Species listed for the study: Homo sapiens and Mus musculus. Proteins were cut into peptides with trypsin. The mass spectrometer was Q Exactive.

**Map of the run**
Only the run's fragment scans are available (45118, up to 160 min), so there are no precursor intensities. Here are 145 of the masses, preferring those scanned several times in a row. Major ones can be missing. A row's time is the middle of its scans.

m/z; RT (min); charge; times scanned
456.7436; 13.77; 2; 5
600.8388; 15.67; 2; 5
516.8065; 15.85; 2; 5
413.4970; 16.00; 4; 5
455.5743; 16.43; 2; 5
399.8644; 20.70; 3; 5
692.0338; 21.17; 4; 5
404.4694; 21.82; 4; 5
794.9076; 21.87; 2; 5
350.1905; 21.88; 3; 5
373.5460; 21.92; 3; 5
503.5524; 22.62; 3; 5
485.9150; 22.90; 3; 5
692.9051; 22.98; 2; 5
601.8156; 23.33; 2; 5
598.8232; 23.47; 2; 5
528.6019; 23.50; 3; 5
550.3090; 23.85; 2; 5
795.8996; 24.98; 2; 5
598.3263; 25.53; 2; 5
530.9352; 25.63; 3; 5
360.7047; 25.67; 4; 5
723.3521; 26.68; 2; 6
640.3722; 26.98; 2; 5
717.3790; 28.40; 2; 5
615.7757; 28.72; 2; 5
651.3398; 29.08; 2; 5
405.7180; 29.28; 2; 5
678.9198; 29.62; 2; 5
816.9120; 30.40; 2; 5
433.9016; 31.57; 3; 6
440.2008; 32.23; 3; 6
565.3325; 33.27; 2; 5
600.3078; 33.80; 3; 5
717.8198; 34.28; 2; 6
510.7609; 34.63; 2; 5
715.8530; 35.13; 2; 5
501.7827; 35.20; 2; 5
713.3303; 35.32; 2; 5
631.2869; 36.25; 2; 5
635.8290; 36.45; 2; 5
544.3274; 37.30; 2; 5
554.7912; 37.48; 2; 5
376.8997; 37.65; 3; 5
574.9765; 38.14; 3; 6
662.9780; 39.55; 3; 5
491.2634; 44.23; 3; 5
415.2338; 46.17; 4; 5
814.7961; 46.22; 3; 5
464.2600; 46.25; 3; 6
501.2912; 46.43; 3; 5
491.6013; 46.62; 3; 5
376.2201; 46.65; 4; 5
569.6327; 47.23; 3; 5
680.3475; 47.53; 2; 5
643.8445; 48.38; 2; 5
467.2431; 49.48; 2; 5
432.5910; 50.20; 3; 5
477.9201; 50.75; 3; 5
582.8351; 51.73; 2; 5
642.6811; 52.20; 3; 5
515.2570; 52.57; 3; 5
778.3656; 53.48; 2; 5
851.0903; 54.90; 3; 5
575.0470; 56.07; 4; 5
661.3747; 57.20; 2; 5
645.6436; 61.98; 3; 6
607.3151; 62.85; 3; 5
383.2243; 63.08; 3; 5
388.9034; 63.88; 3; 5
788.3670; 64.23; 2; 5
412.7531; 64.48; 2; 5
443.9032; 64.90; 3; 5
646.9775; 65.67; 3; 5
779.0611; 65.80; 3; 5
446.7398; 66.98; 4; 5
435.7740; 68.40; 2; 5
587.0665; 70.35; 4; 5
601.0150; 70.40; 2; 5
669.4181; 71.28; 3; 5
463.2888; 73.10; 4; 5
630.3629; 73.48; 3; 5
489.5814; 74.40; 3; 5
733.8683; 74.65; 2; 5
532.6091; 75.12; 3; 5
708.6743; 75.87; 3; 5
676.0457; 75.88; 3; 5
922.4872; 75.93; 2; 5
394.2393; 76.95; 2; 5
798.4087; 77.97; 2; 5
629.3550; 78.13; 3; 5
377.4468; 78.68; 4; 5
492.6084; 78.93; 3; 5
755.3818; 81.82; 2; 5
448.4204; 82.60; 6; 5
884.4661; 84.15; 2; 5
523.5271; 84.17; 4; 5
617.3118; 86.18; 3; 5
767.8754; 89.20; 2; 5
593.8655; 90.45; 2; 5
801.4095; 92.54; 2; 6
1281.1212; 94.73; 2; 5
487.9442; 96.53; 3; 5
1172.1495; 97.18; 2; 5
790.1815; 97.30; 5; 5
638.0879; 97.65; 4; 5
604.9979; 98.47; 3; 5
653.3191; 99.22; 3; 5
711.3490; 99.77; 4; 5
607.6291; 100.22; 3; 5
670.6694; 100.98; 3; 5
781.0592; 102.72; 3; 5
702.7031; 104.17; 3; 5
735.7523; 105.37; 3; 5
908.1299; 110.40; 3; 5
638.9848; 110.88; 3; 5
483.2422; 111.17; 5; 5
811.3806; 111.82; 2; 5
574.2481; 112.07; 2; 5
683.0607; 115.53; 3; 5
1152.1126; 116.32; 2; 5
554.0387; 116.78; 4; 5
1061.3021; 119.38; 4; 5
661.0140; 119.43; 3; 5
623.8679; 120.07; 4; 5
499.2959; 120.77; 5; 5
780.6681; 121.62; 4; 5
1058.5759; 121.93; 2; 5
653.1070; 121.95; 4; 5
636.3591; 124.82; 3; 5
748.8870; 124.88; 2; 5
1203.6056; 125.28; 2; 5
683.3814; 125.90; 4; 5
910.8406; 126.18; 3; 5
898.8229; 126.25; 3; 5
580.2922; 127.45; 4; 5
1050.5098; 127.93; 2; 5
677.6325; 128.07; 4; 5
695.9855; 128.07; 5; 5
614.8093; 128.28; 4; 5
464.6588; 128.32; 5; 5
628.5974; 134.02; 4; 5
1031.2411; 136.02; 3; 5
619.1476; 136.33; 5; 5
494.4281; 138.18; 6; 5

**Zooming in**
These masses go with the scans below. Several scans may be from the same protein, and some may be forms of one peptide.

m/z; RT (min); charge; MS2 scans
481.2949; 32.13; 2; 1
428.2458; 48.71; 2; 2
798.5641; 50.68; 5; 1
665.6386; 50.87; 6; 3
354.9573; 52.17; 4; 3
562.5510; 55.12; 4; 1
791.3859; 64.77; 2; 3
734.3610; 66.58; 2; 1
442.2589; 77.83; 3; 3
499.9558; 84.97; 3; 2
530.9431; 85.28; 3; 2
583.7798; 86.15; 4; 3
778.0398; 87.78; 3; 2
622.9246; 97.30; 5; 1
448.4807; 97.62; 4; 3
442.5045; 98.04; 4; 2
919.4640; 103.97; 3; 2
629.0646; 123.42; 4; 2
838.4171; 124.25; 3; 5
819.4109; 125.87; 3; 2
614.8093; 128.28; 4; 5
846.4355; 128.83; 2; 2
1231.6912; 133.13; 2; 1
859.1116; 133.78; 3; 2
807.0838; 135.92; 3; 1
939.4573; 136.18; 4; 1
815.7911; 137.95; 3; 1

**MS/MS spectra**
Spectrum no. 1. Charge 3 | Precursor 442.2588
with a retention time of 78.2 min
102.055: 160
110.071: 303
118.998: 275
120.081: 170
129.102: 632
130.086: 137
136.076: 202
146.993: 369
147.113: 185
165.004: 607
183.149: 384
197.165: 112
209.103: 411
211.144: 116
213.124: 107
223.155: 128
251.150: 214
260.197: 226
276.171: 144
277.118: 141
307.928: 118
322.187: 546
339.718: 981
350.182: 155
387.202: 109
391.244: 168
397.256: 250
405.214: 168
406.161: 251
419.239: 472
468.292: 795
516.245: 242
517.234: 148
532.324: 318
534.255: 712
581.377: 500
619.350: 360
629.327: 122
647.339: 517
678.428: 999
Shortlist:
1) KFEEIPIAHIK	0.99
Explained peaks: [(102.055, "E immonium"), (110.071, "H immonium"), (120.081, "F immonium"), (129.102, "y1-H2O"), (130.086, "y1-NH3"), (147.113, "y1"), (183.149, "int. IP-CO"), (209.103, "int. AH"), (211.144, "int. IP"), (223.155, "int. HI-CO"), (251.150, "int. HI"), (260.197, "y2"), (276.171, "b2"), (277.118, "int. FE"), (322.187, "int. IAH"), (339.718, "y6++"), (387.202, "b3-H2O"), (397.256, "y3"), (405.214, "b3"), (406.161, "int. FEE"), (419.239, "int. PIAH"), (468.292, "y4"), (516.245, "b4-H2O"), (517.234, "b4-NH3"), (532.324, "int. PIAHI"), (534.255, "b4"), (581.377, "y5"), (629.327, "b5-H2O"), (647.339, "b5"), (678.428, "y6")]

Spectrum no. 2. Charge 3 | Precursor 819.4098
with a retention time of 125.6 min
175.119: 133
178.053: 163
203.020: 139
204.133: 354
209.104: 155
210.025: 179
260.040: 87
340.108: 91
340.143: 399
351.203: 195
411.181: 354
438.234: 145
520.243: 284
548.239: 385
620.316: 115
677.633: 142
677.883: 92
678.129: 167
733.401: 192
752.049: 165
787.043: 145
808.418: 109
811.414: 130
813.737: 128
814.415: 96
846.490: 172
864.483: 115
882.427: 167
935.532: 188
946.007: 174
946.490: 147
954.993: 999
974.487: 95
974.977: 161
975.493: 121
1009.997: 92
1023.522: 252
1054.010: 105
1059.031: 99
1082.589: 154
Shortlist:
1) VCHAHPTLSEAFREANLAASFGK	0.90
Explained peaks: [(204.133, "y2"), (209.104, "int. HA"), (340.143, "b3"), (351.203, "y3"), (411.181, "b4"), (438.234, "y4"), (520.243, "a5"), (548.239, "b5"), (752.049, "y21+++"), (813.737, "precursor-NH3+++"), (954.993, "y18++"), (1009.997, "b19++"), (1023.522, "y19++"), (1059.031, "y20++")]

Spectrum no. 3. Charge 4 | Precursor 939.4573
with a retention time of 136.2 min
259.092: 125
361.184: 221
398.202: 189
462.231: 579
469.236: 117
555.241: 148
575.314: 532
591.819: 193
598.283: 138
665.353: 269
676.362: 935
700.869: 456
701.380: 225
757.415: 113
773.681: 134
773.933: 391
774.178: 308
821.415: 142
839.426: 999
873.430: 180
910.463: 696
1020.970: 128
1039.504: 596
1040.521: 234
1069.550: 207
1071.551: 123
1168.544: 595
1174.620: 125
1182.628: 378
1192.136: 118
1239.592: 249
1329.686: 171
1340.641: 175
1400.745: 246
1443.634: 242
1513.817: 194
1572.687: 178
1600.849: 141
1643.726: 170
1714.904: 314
Shortlist:
1) AMASINERPVIFALSNPTAQAECTAEEAYTLTEGR	0.99
Explained peaks: [(259.092, "int. EE"), (361.184, "y3"), (398.202, "int. PTAQ"), (462.231, "y4"), (575.314, "y5"), (591.819, "b11++"), (598.283, "int. PTAQAE"), (665.353, "b12++"), (676.362, "y6"), (700.869, "b13++"), (757.415, "b14++"), (821.415, "y7-H2O"), (839.426, "y7"), (873.430, "b8"), (910.463, "y8"), (1020.970, "y19++"), (1039.504, "y9"), (1069.550, "b10"), (1168.544, "y10"), (1182.628, "b11"), (1239.592, "y11"), (1329.686, "b12"), (1340.641, "y12"), (1400.745, "b13"), (1443.634, "y13"), (1513.817, "b14"), (1572.687, "y14"), (1600.849, "b15"), (1643.726, "y15"), (1714.904, "b16")]

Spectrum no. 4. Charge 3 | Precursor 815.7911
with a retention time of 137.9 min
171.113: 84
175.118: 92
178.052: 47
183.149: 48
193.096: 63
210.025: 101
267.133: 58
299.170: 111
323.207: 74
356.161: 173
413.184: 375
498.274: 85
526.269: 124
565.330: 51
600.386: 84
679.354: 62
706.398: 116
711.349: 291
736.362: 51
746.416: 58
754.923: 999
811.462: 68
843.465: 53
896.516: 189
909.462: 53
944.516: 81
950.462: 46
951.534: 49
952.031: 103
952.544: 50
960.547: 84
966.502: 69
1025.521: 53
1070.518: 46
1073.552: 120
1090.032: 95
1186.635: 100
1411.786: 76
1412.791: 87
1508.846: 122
Shortlist:
1) (pyro)-QMLGLQGLLPPKIETQDIQALR	0.99
Explained peaks: [(171.113, "int. LG"), (175.118, "y1"), (299.170, "int. GLQ"), (323.207, "int. PPK"), (356.161, "b3"), (413.184, "b4"), (498.274, "a5"), (526.269, "b5"), (565.330, "int. PPKIE"), (600.386, "y5"), (706.398, "y12++"), (711.349, "b7"), (746.416, "y13-NH3++"), (754.923, "y13++"), (811.462, "y14++"), (843.465, "y7"), (896.516, "y16++"), (944.516, "y8"), (951.534, "y17-H2O++"), (952.031, "y17-NH3++"), (960.547, "y17++"), (1073.552, "y9"), (1186.635, "y10"), (1411.786, "y12"), (1412.791, "y12 iso1"), (1508.846, "y13")]

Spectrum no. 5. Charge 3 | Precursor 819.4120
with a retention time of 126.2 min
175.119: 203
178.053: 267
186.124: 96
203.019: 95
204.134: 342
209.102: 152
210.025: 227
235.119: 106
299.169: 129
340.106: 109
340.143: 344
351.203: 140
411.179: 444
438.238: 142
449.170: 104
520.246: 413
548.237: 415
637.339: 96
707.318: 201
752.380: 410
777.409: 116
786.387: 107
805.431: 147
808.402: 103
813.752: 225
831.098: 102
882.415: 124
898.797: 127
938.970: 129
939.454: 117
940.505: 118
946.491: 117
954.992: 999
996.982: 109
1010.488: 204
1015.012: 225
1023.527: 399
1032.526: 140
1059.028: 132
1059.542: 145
The same precursor as scan 2. The peaks in common include scan 2's b4, b5, y2, y3, y4, y18++, y19++ and y20++.
Shortlist:
1) VCHAHPTLSEAFREANLAASFGK	0.90
Explained peaks: [(186.124, "y2-H2O"), (204.134, "y2"), (209.102, "int. HA"), (235.119, "int. HP"), (299.169, "int. ANL"), (340.143, "b3"), (351.203, "y3"), (411.179, "b4"), (438.238, "y4"), (449.170, "int. CHAH"), (520.246, "a5"), (548.237, "b5"), (786.387, "y22+++"), (882.415, "b16++"), (946.491, "y18-NH3++"), (954.992, "y18++"), (1015.012, "y19-NH3++"), (1023.527, "y19++"), (1059.028, "y20++")]

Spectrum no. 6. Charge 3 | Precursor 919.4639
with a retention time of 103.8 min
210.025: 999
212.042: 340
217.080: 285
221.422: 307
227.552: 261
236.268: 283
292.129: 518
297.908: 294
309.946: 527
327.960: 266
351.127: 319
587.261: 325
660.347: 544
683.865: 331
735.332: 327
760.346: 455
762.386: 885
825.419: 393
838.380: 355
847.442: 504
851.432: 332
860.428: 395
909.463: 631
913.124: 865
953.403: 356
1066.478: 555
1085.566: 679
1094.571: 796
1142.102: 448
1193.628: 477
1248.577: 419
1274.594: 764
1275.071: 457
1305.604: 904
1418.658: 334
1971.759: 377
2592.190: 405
Shortlist:
1) SEEQLKEEGIEYKVGKFPFAANSR	0.90
Explained peaks: [(217.080, "b2"), (587.261, "b5"), (762.386, "y7"), (847.442, "y22+++"), (851.432, "b15-H2O++"), (860.428, "b15++"), (909.463, "y8"), (1085.566, "y19++"), (1094.571, "y10"), (1142.102, "y20++"), (1193.628, "y11"), (1418.658, "b12-NH3")]

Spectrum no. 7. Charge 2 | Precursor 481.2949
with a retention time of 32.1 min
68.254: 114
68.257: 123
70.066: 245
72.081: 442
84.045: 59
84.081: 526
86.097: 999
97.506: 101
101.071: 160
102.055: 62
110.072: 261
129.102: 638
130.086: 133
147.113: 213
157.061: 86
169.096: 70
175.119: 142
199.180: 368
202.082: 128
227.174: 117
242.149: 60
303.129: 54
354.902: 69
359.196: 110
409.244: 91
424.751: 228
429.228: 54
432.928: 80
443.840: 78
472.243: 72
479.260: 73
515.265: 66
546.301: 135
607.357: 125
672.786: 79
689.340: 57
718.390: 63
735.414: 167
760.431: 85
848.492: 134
Shortlist:
1) ILQKQGFK	0.99
Explained peaks: [(84.045, "Q-NH3 immonium"), (84.081, "K-NH3 immonium"), (86.097, "L/I immonium"), (101.071, "Q immonium"), (129.102, "y1-H2O"), (130.086, "y1-NH3"), (147.113, "y1"), (199.180, "a2"), (227.174, "b2"), (424.751, "y7++"), (479.260, "y4"), (607.357, "y5"), (718.390, "y6-NH3"), (735.414, "y6"), (848.492, "y7")]
Another precursor seems to contribute: SNTLHYVK, 2+, precursor 481.26. Ions: b2 202.082, b3 303.129, y3 409.244, y4 546.301, y6 760.431

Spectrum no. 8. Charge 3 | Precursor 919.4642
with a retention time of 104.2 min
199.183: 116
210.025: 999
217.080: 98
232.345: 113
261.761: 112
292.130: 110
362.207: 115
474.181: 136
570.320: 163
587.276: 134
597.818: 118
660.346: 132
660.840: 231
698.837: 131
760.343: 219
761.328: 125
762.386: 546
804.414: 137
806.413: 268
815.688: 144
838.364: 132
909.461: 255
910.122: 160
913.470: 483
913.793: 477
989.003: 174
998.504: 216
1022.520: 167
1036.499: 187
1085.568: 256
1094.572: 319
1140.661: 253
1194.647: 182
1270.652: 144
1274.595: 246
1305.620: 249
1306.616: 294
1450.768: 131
Same precursor as scan 6 and at about the same time. Shared peaks include that scan's b2, y7, y8, y10 and y19++.
Shortlist:
1) SEEQLKEEGIEYKVGKFPFAANSR	0.90
Explained peaks: [(217.080, "b2"), (474.181, "b4"), (587.276, "b5"), (762.386, "y7"), (909.461, "y8"), (913.470, "precursor-H2O+++"), (913.793, "precursor-NH3+++"), (989.003, "b17-H2O++"), (1085.568, "y19++"), (1094.572, "y10"), (1270.652, "y22++")]

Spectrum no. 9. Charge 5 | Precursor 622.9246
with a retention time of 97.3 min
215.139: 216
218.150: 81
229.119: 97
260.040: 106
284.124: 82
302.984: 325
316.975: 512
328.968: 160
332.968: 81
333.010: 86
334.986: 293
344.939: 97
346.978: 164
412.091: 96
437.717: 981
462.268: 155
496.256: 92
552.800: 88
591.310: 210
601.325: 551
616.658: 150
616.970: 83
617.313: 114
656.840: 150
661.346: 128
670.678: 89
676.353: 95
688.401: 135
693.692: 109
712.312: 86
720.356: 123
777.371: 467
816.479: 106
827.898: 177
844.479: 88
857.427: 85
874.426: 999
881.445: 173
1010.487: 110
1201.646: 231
Shortlist:
1) QKVEQNAAPSHTKFSIYPPIPGEESSLR	0.60
2) other	0.40
Explained peaks: [(284.124, "int. PGE"), (437.717, "y8++"), (462.268, "y4"), (591.310, "y5"), (676.353, "b18+++"), (720.356, "y6"), (777.371, "y7"), (874.426, "y8")]

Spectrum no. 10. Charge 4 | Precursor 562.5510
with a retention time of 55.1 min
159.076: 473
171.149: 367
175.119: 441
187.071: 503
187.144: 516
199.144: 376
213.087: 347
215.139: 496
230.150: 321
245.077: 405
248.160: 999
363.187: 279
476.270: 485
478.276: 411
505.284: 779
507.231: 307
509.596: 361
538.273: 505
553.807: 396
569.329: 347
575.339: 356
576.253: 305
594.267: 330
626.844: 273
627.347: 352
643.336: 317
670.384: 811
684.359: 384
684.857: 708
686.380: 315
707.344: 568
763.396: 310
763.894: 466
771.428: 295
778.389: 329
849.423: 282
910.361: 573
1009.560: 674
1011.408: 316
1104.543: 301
Shortlist:
1) ITGKN(deam)QVTATKADGGTQVIDTK	0.65
2) ITGKNQ(deam)VTATKADGGTQVIDTK	0.20
3) other	0.15
Same sequence; the site is what is uncertain.
Explained peaks for the first candidate: [(187.144, "a2"), (215.139, "b2"), (230.150, "y2-H2O"), (248.160, "y2"), (363.187, "y3"), (476.270, "y4"), (575.339, "y5"), (643.336, "b6"), (684.857, "b14-H2O++"), (763.894, "b16-H2O++"), (1104.543, "y11")]

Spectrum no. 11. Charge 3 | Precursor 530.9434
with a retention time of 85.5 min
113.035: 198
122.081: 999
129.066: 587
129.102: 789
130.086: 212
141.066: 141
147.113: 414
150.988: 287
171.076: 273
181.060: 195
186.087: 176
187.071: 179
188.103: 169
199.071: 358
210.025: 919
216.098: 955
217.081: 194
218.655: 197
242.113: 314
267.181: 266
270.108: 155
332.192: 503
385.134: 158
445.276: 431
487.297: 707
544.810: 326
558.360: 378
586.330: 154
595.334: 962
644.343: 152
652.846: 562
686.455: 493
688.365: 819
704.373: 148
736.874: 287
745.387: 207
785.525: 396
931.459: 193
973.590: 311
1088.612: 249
Shortlist:
1) TNADTDGMVKILGQK	0.99
Explained peaks: [(129.102, "y1-H2O"), (130.086, "y1-NH3"), (147.113, "y1"), (186.087, "int. NA"), (187.071, "int. AD"), (188.103, "a2"), (199.071, "b2-NH3"), (216.098, "b2"), (217.081, "int. DT"), (270.108, "b3-NH3"), (332.192, "y3"), (385.134, "b4-NH3"), (445.276, "y4"), (487.297, "y9++"), (544.810, "y10++"), (558.360, "y5"), (586.330, "y11-H2O++"), (595.334, "y11++"), (652.846, "y12++"), (686.455, "y6"), (688.365, "y13++"), (736.874, "y14-NH3++"), (745.387, "y14++"), (785.525, "y7"), (973.590, "y9"), (1088.612, "y10")]

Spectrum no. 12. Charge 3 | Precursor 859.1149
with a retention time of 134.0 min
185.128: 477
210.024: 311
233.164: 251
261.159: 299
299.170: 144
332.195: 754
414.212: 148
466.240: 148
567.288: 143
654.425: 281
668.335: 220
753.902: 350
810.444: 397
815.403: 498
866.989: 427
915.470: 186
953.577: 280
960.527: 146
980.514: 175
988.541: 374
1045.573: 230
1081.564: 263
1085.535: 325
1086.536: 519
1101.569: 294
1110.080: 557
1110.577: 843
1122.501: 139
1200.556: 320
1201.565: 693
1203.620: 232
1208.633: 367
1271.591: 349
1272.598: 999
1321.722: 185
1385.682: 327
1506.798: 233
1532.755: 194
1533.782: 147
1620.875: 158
Shortlist:
1) GLWGGEGWILGQIYANNDKLSKR	0.90
Explained peaks: [(299.170, "int. LGQ"), (414.212, "b4"), (753.902, "y13++"), (810.444, "y14++"), (866.989, "y15++"), (988.541, "y17++"), (1045.573, "y9"), (1081.564, "y19++"), (1101.569, "y20-NH3++"), (1110.080, "y20++"), (1110.577, "y20++ iso1"), (1208.633, "y10"), (1321.722, "y11"), (1506.798, "y13")]

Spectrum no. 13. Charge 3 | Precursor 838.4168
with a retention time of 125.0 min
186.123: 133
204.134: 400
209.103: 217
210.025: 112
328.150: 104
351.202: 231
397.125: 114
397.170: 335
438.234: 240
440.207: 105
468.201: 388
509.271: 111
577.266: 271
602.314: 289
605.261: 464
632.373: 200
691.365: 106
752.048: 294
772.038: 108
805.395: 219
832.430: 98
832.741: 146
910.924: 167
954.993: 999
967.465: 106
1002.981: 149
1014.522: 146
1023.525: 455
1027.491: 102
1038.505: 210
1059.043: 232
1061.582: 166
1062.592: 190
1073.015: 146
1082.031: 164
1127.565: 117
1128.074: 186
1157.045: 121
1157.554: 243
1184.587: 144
Relative to scan 5, this peptide measures about 57.01 Da heavier. Recurring here: that scan's y2, y3, y4, y18++, y19++ and y20++. Moved by the same mass, divided by the ion's charge: scan 5's b4 to 468.201, b5 to 605.261, b16++ to 910.924, y22+++ to 805.395.
Shortlist:
1) VC(cam)HAHPTLSEAFREANLAASFGK	0.99
Explained peaks: [(186.123, "y2-H2O"), (204.134, "y2"), (209.103, "int. HA"), (351.202, "y3"), (397.170, "b3"), (438.234, "y4"), (440.207, "a4"), (468.201, "b4"), (509.271, "y5"), (577.266, "a5"), (605.261, "b5"), (691.365, "y13++"), (752.048, "y21+++"), (805.395, "y22+++"), (832.741, "precursor-NH3+++"), (910.924, "b16++"), (954.993, "y18++"), (967.465, "b17++"), (1002.981, "b18++"), (1014.522, "y19-H2O++"), (1023.525, "y19++"), (1038.505, "b19++"), (1059.043, "y20++"), (1073.015, "b20-H2O++"), (1082.031, "b20++"), (1127.565, "y21++"), (1128.074, "y21++ iso1")]

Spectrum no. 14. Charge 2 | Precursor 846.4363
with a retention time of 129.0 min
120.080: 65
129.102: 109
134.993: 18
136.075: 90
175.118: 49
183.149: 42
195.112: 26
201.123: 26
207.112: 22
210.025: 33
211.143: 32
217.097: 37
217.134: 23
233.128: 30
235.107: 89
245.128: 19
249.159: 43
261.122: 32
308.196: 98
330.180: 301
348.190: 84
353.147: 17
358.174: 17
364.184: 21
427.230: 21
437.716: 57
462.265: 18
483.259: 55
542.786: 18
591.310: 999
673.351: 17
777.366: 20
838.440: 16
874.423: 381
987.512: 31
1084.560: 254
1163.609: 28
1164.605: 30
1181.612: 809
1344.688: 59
Shortlist:
1) FSIYPPIPGEESSLR	0.99
Explained peaks: [(120.080, "F immonium"), (136.075, "Y immonium"), (175.118, "y1"), (183.149, "int. PI-CO"), (195.112, "int. PP"), (201.123, "int. SI"), (207.112, "a2"), (211.143, "int. PI"), (217.097, "b2-H2O"), (233.128, "int. YP-CO"), (235.107, "b2"), (261.122, "int. YP"), (308.196, "int. PPI"), (330.180, "b3-H2O"), (348.190, "b3"), (358.174, "int. YPP"), (364.184, "int. SIY"), (437.716, "y8++"), (462.265, "y4"), (542.786, "y10++"), (591.310, "y5"), (777.366, "y7"), (874.423, "y8"), (987.512, "y9"), (1084.560, "y10"), (1163.609, "y11-H2O"), (1164.605, "y11-H2O iso1"), (1181.612, "y11")]

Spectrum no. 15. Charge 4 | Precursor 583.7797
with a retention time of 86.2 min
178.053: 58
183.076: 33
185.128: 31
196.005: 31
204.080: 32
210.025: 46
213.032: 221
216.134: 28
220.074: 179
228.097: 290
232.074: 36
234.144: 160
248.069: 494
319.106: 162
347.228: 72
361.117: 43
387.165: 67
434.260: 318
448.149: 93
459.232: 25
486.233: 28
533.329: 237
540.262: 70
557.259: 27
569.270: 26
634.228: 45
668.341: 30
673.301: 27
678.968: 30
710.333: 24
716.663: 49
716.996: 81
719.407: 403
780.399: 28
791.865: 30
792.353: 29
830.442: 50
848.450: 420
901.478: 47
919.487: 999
Shortlist:
1) ALLNNSHYYHMAHGKDFASR	0.90
Explained peaks: [(185.128, "b2"), (459.232, "y8++"), (486.233, "y9-NH3++"), (678.968, "y17+++"), (710.333, "y12++"), (716.663, "y18+++"), (716.996, "y18+++ iso1"), (780.399, "y7"), (791.865, "y13++")]

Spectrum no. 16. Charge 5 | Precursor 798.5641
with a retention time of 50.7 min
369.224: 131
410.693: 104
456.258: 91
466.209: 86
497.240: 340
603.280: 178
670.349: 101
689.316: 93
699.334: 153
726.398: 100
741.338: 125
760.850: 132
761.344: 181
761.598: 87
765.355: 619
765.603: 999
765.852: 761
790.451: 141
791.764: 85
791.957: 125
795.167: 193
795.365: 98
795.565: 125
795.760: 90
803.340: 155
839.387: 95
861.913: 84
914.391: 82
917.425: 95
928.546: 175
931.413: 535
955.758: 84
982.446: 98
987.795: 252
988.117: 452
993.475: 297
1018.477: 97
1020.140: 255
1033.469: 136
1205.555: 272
Shortlist:
1) SSDEQKQQPPNSFSQQHSETQGAEKPDPESSHSPPR	0.90
Explained peaks: [(369.224, "y3"), (456.258, "y4"), (466.209, "b8++"), (497.240, "y9++"), (603.280, "y11++"), (795.167, "precursor-NH3^5"), (795.365, "precursor-NH3^5 iso1"), (795.565, "precursor-NH3^5 iso2"), (795.760, "precursor-NH3^5 iso3"), (839.387, "y23+++"), (914.391, "b8-NH3"), (917.425, "y25+++"), (931.413, "b8"), (987.795, "y27+++"), (993.475, "y9"), (1018.477, "y19++"), (1020.140, "y28+++"), (1205.555, "y11")]

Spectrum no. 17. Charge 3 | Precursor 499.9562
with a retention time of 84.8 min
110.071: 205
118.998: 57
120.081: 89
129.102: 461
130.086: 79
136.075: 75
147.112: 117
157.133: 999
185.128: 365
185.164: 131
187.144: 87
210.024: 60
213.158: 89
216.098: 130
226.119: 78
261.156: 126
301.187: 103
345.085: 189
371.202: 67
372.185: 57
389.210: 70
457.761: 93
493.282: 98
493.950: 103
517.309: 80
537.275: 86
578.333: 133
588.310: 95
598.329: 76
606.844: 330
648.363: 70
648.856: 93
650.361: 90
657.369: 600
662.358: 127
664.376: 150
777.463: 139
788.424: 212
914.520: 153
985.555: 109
Shortlist:
1) ALTGGIAHLFKQNK	0.99
Explained peaks: [(110.071, "H immonium"), (120.081, "F immonium"), (129.102, "y1-H2O"), (130.086, "y1-NH3"), (147.112, "y1"), (157.133, "a2"), (185.128, "b2"), (216.098, "int. TGG"), (261.156, "y2"), (371.202, "y3-H2O"), (372.185, "y3-NH3"), (389.210, "y3"), (457.761, "y7++"), (493.282, "y8++"), (493.950, "precursor-H2O+++"), (517.309, "y4"), (578.333, "y10++"), (598.329, "y11-NH3++"), (606.844, "y11++"), (648.363, "y12-H2O++"), (648.856, "y12-NH3++"), (657.369, "y12++"), (664.376, "y5"), (777.463, "y6"), (914.520, "y7"), (985.555, "y8")]

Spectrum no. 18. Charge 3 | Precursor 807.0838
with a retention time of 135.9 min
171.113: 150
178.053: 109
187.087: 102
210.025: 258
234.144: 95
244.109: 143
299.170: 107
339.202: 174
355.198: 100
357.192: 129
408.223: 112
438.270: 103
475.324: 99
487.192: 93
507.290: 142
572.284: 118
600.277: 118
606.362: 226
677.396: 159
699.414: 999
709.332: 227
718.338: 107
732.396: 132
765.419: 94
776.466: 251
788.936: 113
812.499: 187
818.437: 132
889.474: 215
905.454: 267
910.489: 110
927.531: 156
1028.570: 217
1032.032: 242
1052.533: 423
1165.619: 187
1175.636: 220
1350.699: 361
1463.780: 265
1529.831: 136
Compared with scan 12, this peptide measures about 156.09 Da lighter. Moved by the same mass, divided by the ion's charge: scan 12's y9 to 889.474 (y8 here), y10 to 1052.533 (y9 here), y11 to 1165.619 (y10 here), y13 to 1350.699 (y12 here), y14++ to 732.396 (y13++ here).
Shortlist:
1) GLWGGEGWILGQIYANNDKLSK	0.99
Explained peaks: [(171.113, "b2"), (234.144, "y2"), (299.170, "int. LGQ"), (357.192, "b3"), (475.324, "y4"), (572.284, "a6"), (600.277, "b6"), (732.396, "y13++"), (788.936, "y14++"), (818.437, "y7"), (889.474, "y8"), (910.489, "y16++"), (1032.032, "y19++"), (1052.533, "y9"), (1165.619, "y10"), (1350.699, "y12"), (1463.780, "y13")]

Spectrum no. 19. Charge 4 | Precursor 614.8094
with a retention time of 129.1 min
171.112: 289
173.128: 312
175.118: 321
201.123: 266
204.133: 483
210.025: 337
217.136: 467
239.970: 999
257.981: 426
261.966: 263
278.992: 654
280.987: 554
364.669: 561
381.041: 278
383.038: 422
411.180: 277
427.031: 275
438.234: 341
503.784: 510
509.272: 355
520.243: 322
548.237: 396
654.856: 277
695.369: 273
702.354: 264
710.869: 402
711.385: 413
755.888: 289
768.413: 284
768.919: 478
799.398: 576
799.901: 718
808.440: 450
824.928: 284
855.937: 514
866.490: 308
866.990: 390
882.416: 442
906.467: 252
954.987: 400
Same neutral mass as scan 2, in a different charge state, but 4 min later. The peaks in common include that scan's b4, b5, y2, y4 and y18++.
Shortlist:
1) VCHAHPTLSEAFREANLAASFGK	0.90
Explained peaks: [(204.133, "y2"), (364.669, "b7-H2O++"), (411.180, "b4"), (438.234, "y4"), (509.272, "y5"), (520.243, "a5"), (548.237, "b5"), (755.888, "y14++"), (799.398, "y15++"), (799.901, "y15++ iso1"), (855.937, "y16++"), (882.416, "b16++"), (906.467, "y17++"), (954.987, "y18++")]

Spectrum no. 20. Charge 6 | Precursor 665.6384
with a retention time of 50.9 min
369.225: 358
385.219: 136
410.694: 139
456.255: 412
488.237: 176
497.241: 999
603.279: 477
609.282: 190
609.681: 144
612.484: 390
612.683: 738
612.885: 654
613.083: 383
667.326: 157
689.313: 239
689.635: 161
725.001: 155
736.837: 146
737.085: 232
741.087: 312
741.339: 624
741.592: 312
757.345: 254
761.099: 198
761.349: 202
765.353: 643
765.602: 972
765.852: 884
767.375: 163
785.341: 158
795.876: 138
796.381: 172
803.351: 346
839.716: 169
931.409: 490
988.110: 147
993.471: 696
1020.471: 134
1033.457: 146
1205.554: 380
Same neutral mass as scan 16, in a different charge state and at about the same time. Shared peaks include that scan's b8, y3, y4, y9, y9++, y11 and y11++.
Shortlist:
1) SSDEQKQQPPNSFSQQHSETQGAEKPDPESSHSPPR	0.90
Explained peaks: [(369.225, "y3"), (385.219, "int. QKQ"), (456.255, "y4"), (488.237, "y13+++"), (497.241, "y9++"), (603.279, "y11++"), (667.326, "y12++"), (725.001, "y20+++"), (767.375, "y7"), (785.341, "b7-H2O"), (795.876, "y15++"), (796.381, "y15++ iso1"), (803.351, "b7"), (931.409, "b8"), (993.471, "y9"), (1205.554, "y11")]

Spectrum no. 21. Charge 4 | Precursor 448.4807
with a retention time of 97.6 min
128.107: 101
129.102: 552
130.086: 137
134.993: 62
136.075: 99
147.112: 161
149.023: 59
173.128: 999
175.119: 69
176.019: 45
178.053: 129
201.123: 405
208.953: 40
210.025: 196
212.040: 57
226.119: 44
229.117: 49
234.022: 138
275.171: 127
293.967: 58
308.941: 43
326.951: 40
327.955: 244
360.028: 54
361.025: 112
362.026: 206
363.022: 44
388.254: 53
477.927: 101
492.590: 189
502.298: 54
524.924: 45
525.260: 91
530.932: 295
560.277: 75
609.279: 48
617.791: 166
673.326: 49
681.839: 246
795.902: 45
Shortlist:
1) ISDLTTNLAEEEEKAK	0.90
Explained peaks: [(129.102, "y1-H2O"), (130.086, "y1-NH3"), (147.112, "y1"), (173.128, "a2"), (201.123, "b2"), (229.117, "int. DL"), (492.590, "y13+++"), (530.932, "y14+++"), (673.326, "y12-NH3++"), (681.839, "y12++"), (795.902, "y14++")]

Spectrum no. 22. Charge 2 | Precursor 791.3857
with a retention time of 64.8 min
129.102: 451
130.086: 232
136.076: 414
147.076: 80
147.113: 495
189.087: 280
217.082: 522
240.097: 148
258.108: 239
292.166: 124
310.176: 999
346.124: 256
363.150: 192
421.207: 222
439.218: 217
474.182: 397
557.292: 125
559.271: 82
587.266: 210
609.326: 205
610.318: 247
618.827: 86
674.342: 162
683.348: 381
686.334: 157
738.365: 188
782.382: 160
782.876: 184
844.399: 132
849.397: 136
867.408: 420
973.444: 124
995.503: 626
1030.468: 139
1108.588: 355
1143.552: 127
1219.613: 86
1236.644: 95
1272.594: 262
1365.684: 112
Relative to scan 8, the neutral mass is about 1174.61 Da lighter. The peaks in common include that scan's b2, b4 and b5. Moved by the same mass, divided by the ion's charge: scan 8's y22++ to 683.348 (y11++ here).
Shortlist:
1) SEEQLKEEGIEYK	0.99
Explained peaks: [(129.102, "y1-H2O"), (130.086, "y1-NH3"), (136.076, "Y immonium"), (147.113, "y1"), (189.087, "a2"), (217.082, "b2"), (240.097, "int. EQ-H2O"), (258.108, "int. EQ"), (292.166, "y2-H2O"), (310.176, "y2"), (346.124, "b3"), (421.207, "y3-H2O"), (439.218, "y3"), (474.182, "b4"), (559.271, "a5"), (587.266, "b5"), (609.326, "y5"), (610.318, "y10-NH3++"), (618.827, "y10++"), (674.342, "y11-H2O++"), (683.348, "y11++"), (738.365, "y6"), (782.382, "precursor-H2O++"), (782.876, "precursor-NH3++"), (844.399, "b7"), (849.397, "y7-H2O"), (867.408, "y7"), (973.444, "b8"), (995.503, "y8"), (1030.468, "b9"), (1108.588, "y9"), (1143.552, "b10"), (1219.613, "y10-NH3"), (1236.644, "y10"), (1272.594, "b11"), (1365.684, "y11")]

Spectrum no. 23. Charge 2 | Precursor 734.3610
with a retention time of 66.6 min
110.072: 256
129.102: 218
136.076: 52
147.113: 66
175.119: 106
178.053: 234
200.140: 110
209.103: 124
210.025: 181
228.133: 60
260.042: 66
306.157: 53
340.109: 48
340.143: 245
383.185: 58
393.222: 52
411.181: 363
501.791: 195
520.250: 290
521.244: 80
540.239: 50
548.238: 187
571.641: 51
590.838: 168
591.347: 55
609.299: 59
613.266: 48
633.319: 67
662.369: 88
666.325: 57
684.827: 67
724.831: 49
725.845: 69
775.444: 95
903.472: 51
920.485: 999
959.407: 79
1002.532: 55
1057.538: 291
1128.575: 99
Compared with scan 2, the neutral mass is about 988.50 Da lighter. Recurring here: scan 2's b3, b4 and b5.
Shortlist:
1) VCHAHPTLSEAFR	0.99
Explained peaks: [(110.072, "H immonium"), (175.119, "y1"), (209.103, "int. HA"), (306.157, "int. AHP"), (340.143, "b3"), (383.185, "a4"), (393.222, "y3"), (411.181, "b4"), (548.238, "b5"), (609.299, "y5"), (633.319, "y11++"), (684.827, "y12++"), (725.845, "precursor-NH3++"), (920.485, "y8"), (1057.538, "y9"), (1128.575, "y10")]

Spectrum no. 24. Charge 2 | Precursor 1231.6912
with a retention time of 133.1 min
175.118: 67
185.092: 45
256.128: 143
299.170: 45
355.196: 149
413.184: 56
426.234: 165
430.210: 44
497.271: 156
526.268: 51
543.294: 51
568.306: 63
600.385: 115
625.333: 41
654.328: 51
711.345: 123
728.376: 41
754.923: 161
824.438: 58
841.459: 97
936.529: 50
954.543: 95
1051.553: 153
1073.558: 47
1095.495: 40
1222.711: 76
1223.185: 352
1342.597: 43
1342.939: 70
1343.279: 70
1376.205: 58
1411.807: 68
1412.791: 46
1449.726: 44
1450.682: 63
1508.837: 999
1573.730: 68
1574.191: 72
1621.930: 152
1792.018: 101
Against scan 4, this peptide measures about 17.02 Da heavier. The peaks in common include scan 4's y1, y5, y9, y12, y13 and y13++. Moved by the same mass: that scan's b4 to 430.210, b5 to 543.294, b7 to 728.376.
Shortlist:
1) QMLGLQGLLPPKIETQDIQALR	0.90
Explained peaks: [(175.118, "y1"), (299.170, "int. GLQ"), (413.184, "b4-NH3"), (430.210, "b4"), (526.268, "b5-NH3"), (543.294, "b5"), (600.385, "y5"), (654.328, "b6-NH3"), (711.345, "b7-NH3"), (728.376, "b7"), (754.923, "y13++"), (824.438, "b8-NH3"), (841.459, "b8"), (936.529, "b9-H2O"), (954.543, "b9"), (1073.558, "y9"), (1223.185, "precursor-NH3++"), (1411.807, "y12"), (1508.837, "y13"), (1621.930, "y14"), (1792.018, "y16")]

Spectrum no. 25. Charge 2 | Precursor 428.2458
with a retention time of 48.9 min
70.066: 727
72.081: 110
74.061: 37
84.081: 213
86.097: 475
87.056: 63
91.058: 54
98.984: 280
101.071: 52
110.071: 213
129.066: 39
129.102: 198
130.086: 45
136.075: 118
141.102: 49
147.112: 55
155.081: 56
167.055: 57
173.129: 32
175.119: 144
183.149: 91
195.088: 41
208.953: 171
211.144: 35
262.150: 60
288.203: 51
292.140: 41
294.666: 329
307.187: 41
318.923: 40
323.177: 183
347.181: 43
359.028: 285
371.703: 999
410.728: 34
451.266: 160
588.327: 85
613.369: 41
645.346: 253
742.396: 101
Shortlist:
1) LPGHYLR	0.99
Explained peaks: [(70.066, "P immonium"), (86.097, "L/I immonium"), (110.071, "H immonium"), (136.075, "Y immonium"), (155.081, "int. PG"), (175.119, "y1"), (183.149, "a2"), (195.088, "int. GH"), (211.144, "b2"), (288.203, "y2"), (292.140, "int. PGH"), (294.666, "y4++"), (323.177, "y5++"), (371.703, "y6++"), (451.266, "y3"), (588.327, "y4"), (645.346, "y5"), (742.396, "y6")]

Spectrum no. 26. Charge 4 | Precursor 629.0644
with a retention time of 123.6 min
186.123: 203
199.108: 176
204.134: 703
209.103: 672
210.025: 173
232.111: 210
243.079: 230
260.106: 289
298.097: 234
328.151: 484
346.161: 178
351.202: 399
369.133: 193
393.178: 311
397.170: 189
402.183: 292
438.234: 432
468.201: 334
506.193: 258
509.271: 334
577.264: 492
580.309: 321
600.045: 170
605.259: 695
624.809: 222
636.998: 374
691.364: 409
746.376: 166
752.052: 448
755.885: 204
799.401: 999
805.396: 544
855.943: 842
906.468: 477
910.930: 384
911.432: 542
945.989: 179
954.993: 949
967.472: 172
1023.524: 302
The same neutral mass as scan 13, in a different charge state. The peaks in common include scan 13's y3, y4, y5, y13++, y18++, y19++, y21+++ and y22+++.
Shortlist:
1) VC(cam)HAHPTLSEAFREANLAASFGK	0.99
Explained peaks: [(186.123, "y2-H2O"), (199.108, "int. PT"), (204.134, "y2"), (209.103, "int. HA"), (232.111, "a2"), (260.106, "b2"), (298.097, "int. C(cam)H"), (346.161, "int. HAH"), (351.202, "y3"), (369.133, "int. C(cam)HA"), (393.178, "b7-H2O++"), (402.183, "b7++"), (438.234, "y4"), (468.201, "b4"), (506.193, "int. C(cam)HAH"), (509.271, "y5"), (577.264, "a5"), (580.309, "y6"), (605.259, "b5"), (624.809, "precursor-NH3++++"), (636.998, "y18+++"), (691.364, "y13++"), (752.052, "y21+++"), (755.885, "y14++"), (799.401, "y15++"), (805.396, "y22+++"), (855.943, "y16++"), (906.468, "y17++"), (910.930, "b16++"), (911.432, "b16++ iso1"), (945.989, "y18-H2O++"), (954.993, "y18++"), (967.472, "b17++"), (1023.524, "y19++")]

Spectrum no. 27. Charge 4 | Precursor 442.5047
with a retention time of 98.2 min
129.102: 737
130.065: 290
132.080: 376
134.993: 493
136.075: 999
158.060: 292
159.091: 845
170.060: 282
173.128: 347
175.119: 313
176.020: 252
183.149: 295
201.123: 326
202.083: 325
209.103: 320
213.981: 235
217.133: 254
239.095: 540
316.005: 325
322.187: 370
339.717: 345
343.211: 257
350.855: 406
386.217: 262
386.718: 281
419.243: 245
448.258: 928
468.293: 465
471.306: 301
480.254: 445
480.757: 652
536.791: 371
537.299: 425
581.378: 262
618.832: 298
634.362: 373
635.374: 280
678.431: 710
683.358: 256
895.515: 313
Against scan 1, the neutral mass is about 442.24 Da heavier. Recurring here: that scan's y4, y5, y6 and y6++.
Shortlist:
1) WAGKKFEEIPIAHIK	0.60
2) other	0.40
Explained peaks: [(129.102, "y1-H2O"), (159.091, "W immonium"), (339.717, "y6++"), (468.293, "y4"), (581.378, "y5"), (678.431, "y6")]

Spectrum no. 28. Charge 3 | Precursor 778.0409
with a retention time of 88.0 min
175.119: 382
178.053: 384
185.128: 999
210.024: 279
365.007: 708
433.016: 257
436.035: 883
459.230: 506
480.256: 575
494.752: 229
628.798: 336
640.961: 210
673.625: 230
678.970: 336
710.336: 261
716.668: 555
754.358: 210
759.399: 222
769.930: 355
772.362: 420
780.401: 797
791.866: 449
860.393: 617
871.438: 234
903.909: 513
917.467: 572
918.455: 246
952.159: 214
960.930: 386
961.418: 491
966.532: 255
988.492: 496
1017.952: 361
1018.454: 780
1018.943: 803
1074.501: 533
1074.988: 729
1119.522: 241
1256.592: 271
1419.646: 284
Same neutral mass as scan 15, at another charge, but 2 min later. The peaks in common include scan 15's b2, y7, y8++, y12++, y13++, y17+++ and y18+++.
Shortlist:
1) ALLNNSHYYHMAHGKDFASR	0.99
Explained peaks: [(175.119, "y1"), (185.128, "b2"), (459.230, "y8++"), (480.256, "y4"), (494.752, "y9++"), (628.798, "y11++"), (678.970, "y17+++"), (710.336, "y12++"), (716.668, "y18+++"), (754.358, "y19+++"), (772.362, "precursor-NH3+++"), (780.401, "y7"), (791.866, "y13++"), (860.393, "y14++"), (903.909, "y15++"), (917.467, "y8"), (960.930, "y16++"), (988.492, "y9"), (1017.952, "y17++"), (1018.454, "y17++ iso1"), (1074.501, "y18++"), (1119.522, "y10"), (1256.592, "y11"), (1419.646, "y12")]

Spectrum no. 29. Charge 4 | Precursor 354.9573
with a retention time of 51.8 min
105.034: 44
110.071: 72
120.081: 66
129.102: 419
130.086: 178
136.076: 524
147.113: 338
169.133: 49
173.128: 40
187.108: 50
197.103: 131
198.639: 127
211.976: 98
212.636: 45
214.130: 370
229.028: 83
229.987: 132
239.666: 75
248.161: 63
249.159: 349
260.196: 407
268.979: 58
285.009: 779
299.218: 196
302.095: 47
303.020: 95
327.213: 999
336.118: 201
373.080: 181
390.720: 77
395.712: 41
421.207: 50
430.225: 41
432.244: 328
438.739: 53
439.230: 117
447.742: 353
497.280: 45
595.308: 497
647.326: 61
Shortlist:
1) GRIPVNTRFQTK	0.99
Explained peaks: [(120.081, "F immonium"), (129.102, "y1-H2O"), (130.086, "y1-NH3"), (147.113, "y1"), (197.103, "b2-NH3"), (212.636, "b4++"), (214.130, "b2"), (248.161, "y2"), (299.218, "a3"), (327.213, "b3"), (390.720, "y6++"), (438.739, "y7-H2O++"), (439.230, "y7-NH3++"), (447.742, "y7++"), (497.280, "y8++")]

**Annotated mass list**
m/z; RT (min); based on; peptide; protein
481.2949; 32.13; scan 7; ILQKQGFK; DLD
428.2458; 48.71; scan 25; LPGHYLR; MRPL28
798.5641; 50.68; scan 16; SSDEQKQQPPNSFSQQHSETQGAEKPDPESSHSPPR; COQ9
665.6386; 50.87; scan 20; SSDEQKQQPPNSFSQQHSETQGAEKPDPESSHSPPR; COQ9
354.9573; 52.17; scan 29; GRIPVNTRFQTK; DLD
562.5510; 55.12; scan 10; ITGKN(deam)QVTATKADGGTQVIDTK (uncertain); DLD, if the peptide is right
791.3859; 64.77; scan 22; SEEQLKEEGIEYK; DLD
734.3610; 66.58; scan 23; VCHAHPTLSEAFR; DLD
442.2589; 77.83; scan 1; KFEEIPIAHIK; MRPS11
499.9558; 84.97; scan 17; ALTGGIAHLFKQNK; DLD
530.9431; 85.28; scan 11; TNADTDGMVKILGQK; DLD
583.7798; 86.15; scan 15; ALLNNSHYYHMAHGKDFASR; DLD
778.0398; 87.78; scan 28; ALLNNSHYYHMAHGKDFASR; DLD
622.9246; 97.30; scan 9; QKVEQNAAPSHTKFSIYPPIPGEESSLR (uncertain); MRPS11, if the peptide is right
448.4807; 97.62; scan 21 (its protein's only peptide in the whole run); ISDLTTNLAEEEEKAK; MYH11 (rests on one peptide)
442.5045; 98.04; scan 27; WAGKKFEEIPIAHIK (uncertain); MRPS11, if the peptide is right
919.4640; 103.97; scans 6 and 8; SEEQLKEEGIEYKVGKFPFAANSR; DLD
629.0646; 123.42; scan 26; VC(cam)HAHPTLSEAFREANLAASFGK; DLD
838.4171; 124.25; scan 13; VC(cam)HAHPTLSEAFREANLAASFGK; DLD
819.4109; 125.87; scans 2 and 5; VCHAHPTLSEAFREANLAASFGK; DLD
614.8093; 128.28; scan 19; VCHAHPTLSEAFREANLAASFGK; DLD
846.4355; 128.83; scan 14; FSIYPPIPGEESSLR; MRPS11
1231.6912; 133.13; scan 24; QMLGLQGLLPPKIETQDIQALR; ME2
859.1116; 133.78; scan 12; GLWGGEGWILGQIYANNDKLSKR; MRPL28
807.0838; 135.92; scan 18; GLWGGEGWILGQIYANNDKLSK; MRPL28
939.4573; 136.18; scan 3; AMASINERPVIFALSNPTAQAECTAEEAYTLTEGR; ME2
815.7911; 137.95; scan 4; (pyro)-QMLGLQGLLPPKIETQDIQALR; ME2

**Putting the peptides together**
- Scans 1 and 14: 2 peptides of Small ribosomal subunit protein uS11m (MRPS11, P82912). These scans cover residues 60-74 and 79-89 of its 194 residues. Scans 9 and 27 may belong here too.
- Scans 2, 5, 6, 7, 8, 11, 13, 15, 17, 19, 22, 23, 26, 28 and 29: 9 peptides of Dihydrolipoyl dehydrogenase, mitochondrial (DLD, P09622). These scans cover residues 90-109, 133-146, 264-271, 335-346, 405-428, 431-445 and 483-505 of its 509 residues. Scan 10 may belong here too.
- Scans 3, 4 and 24: 2 peptides of NAD-dependent malic enzyme, mitochondrial (ME2, P23368). These scans cover residues 46-67 and 406-440 of its 584 residues.
- Scans 12, 18 and 25: 3 peptides of Large ribosomal subunit protein bL28m (MRPL28, Q13084). These scans cover residues 24-30 and 78-100 of its 256 residues.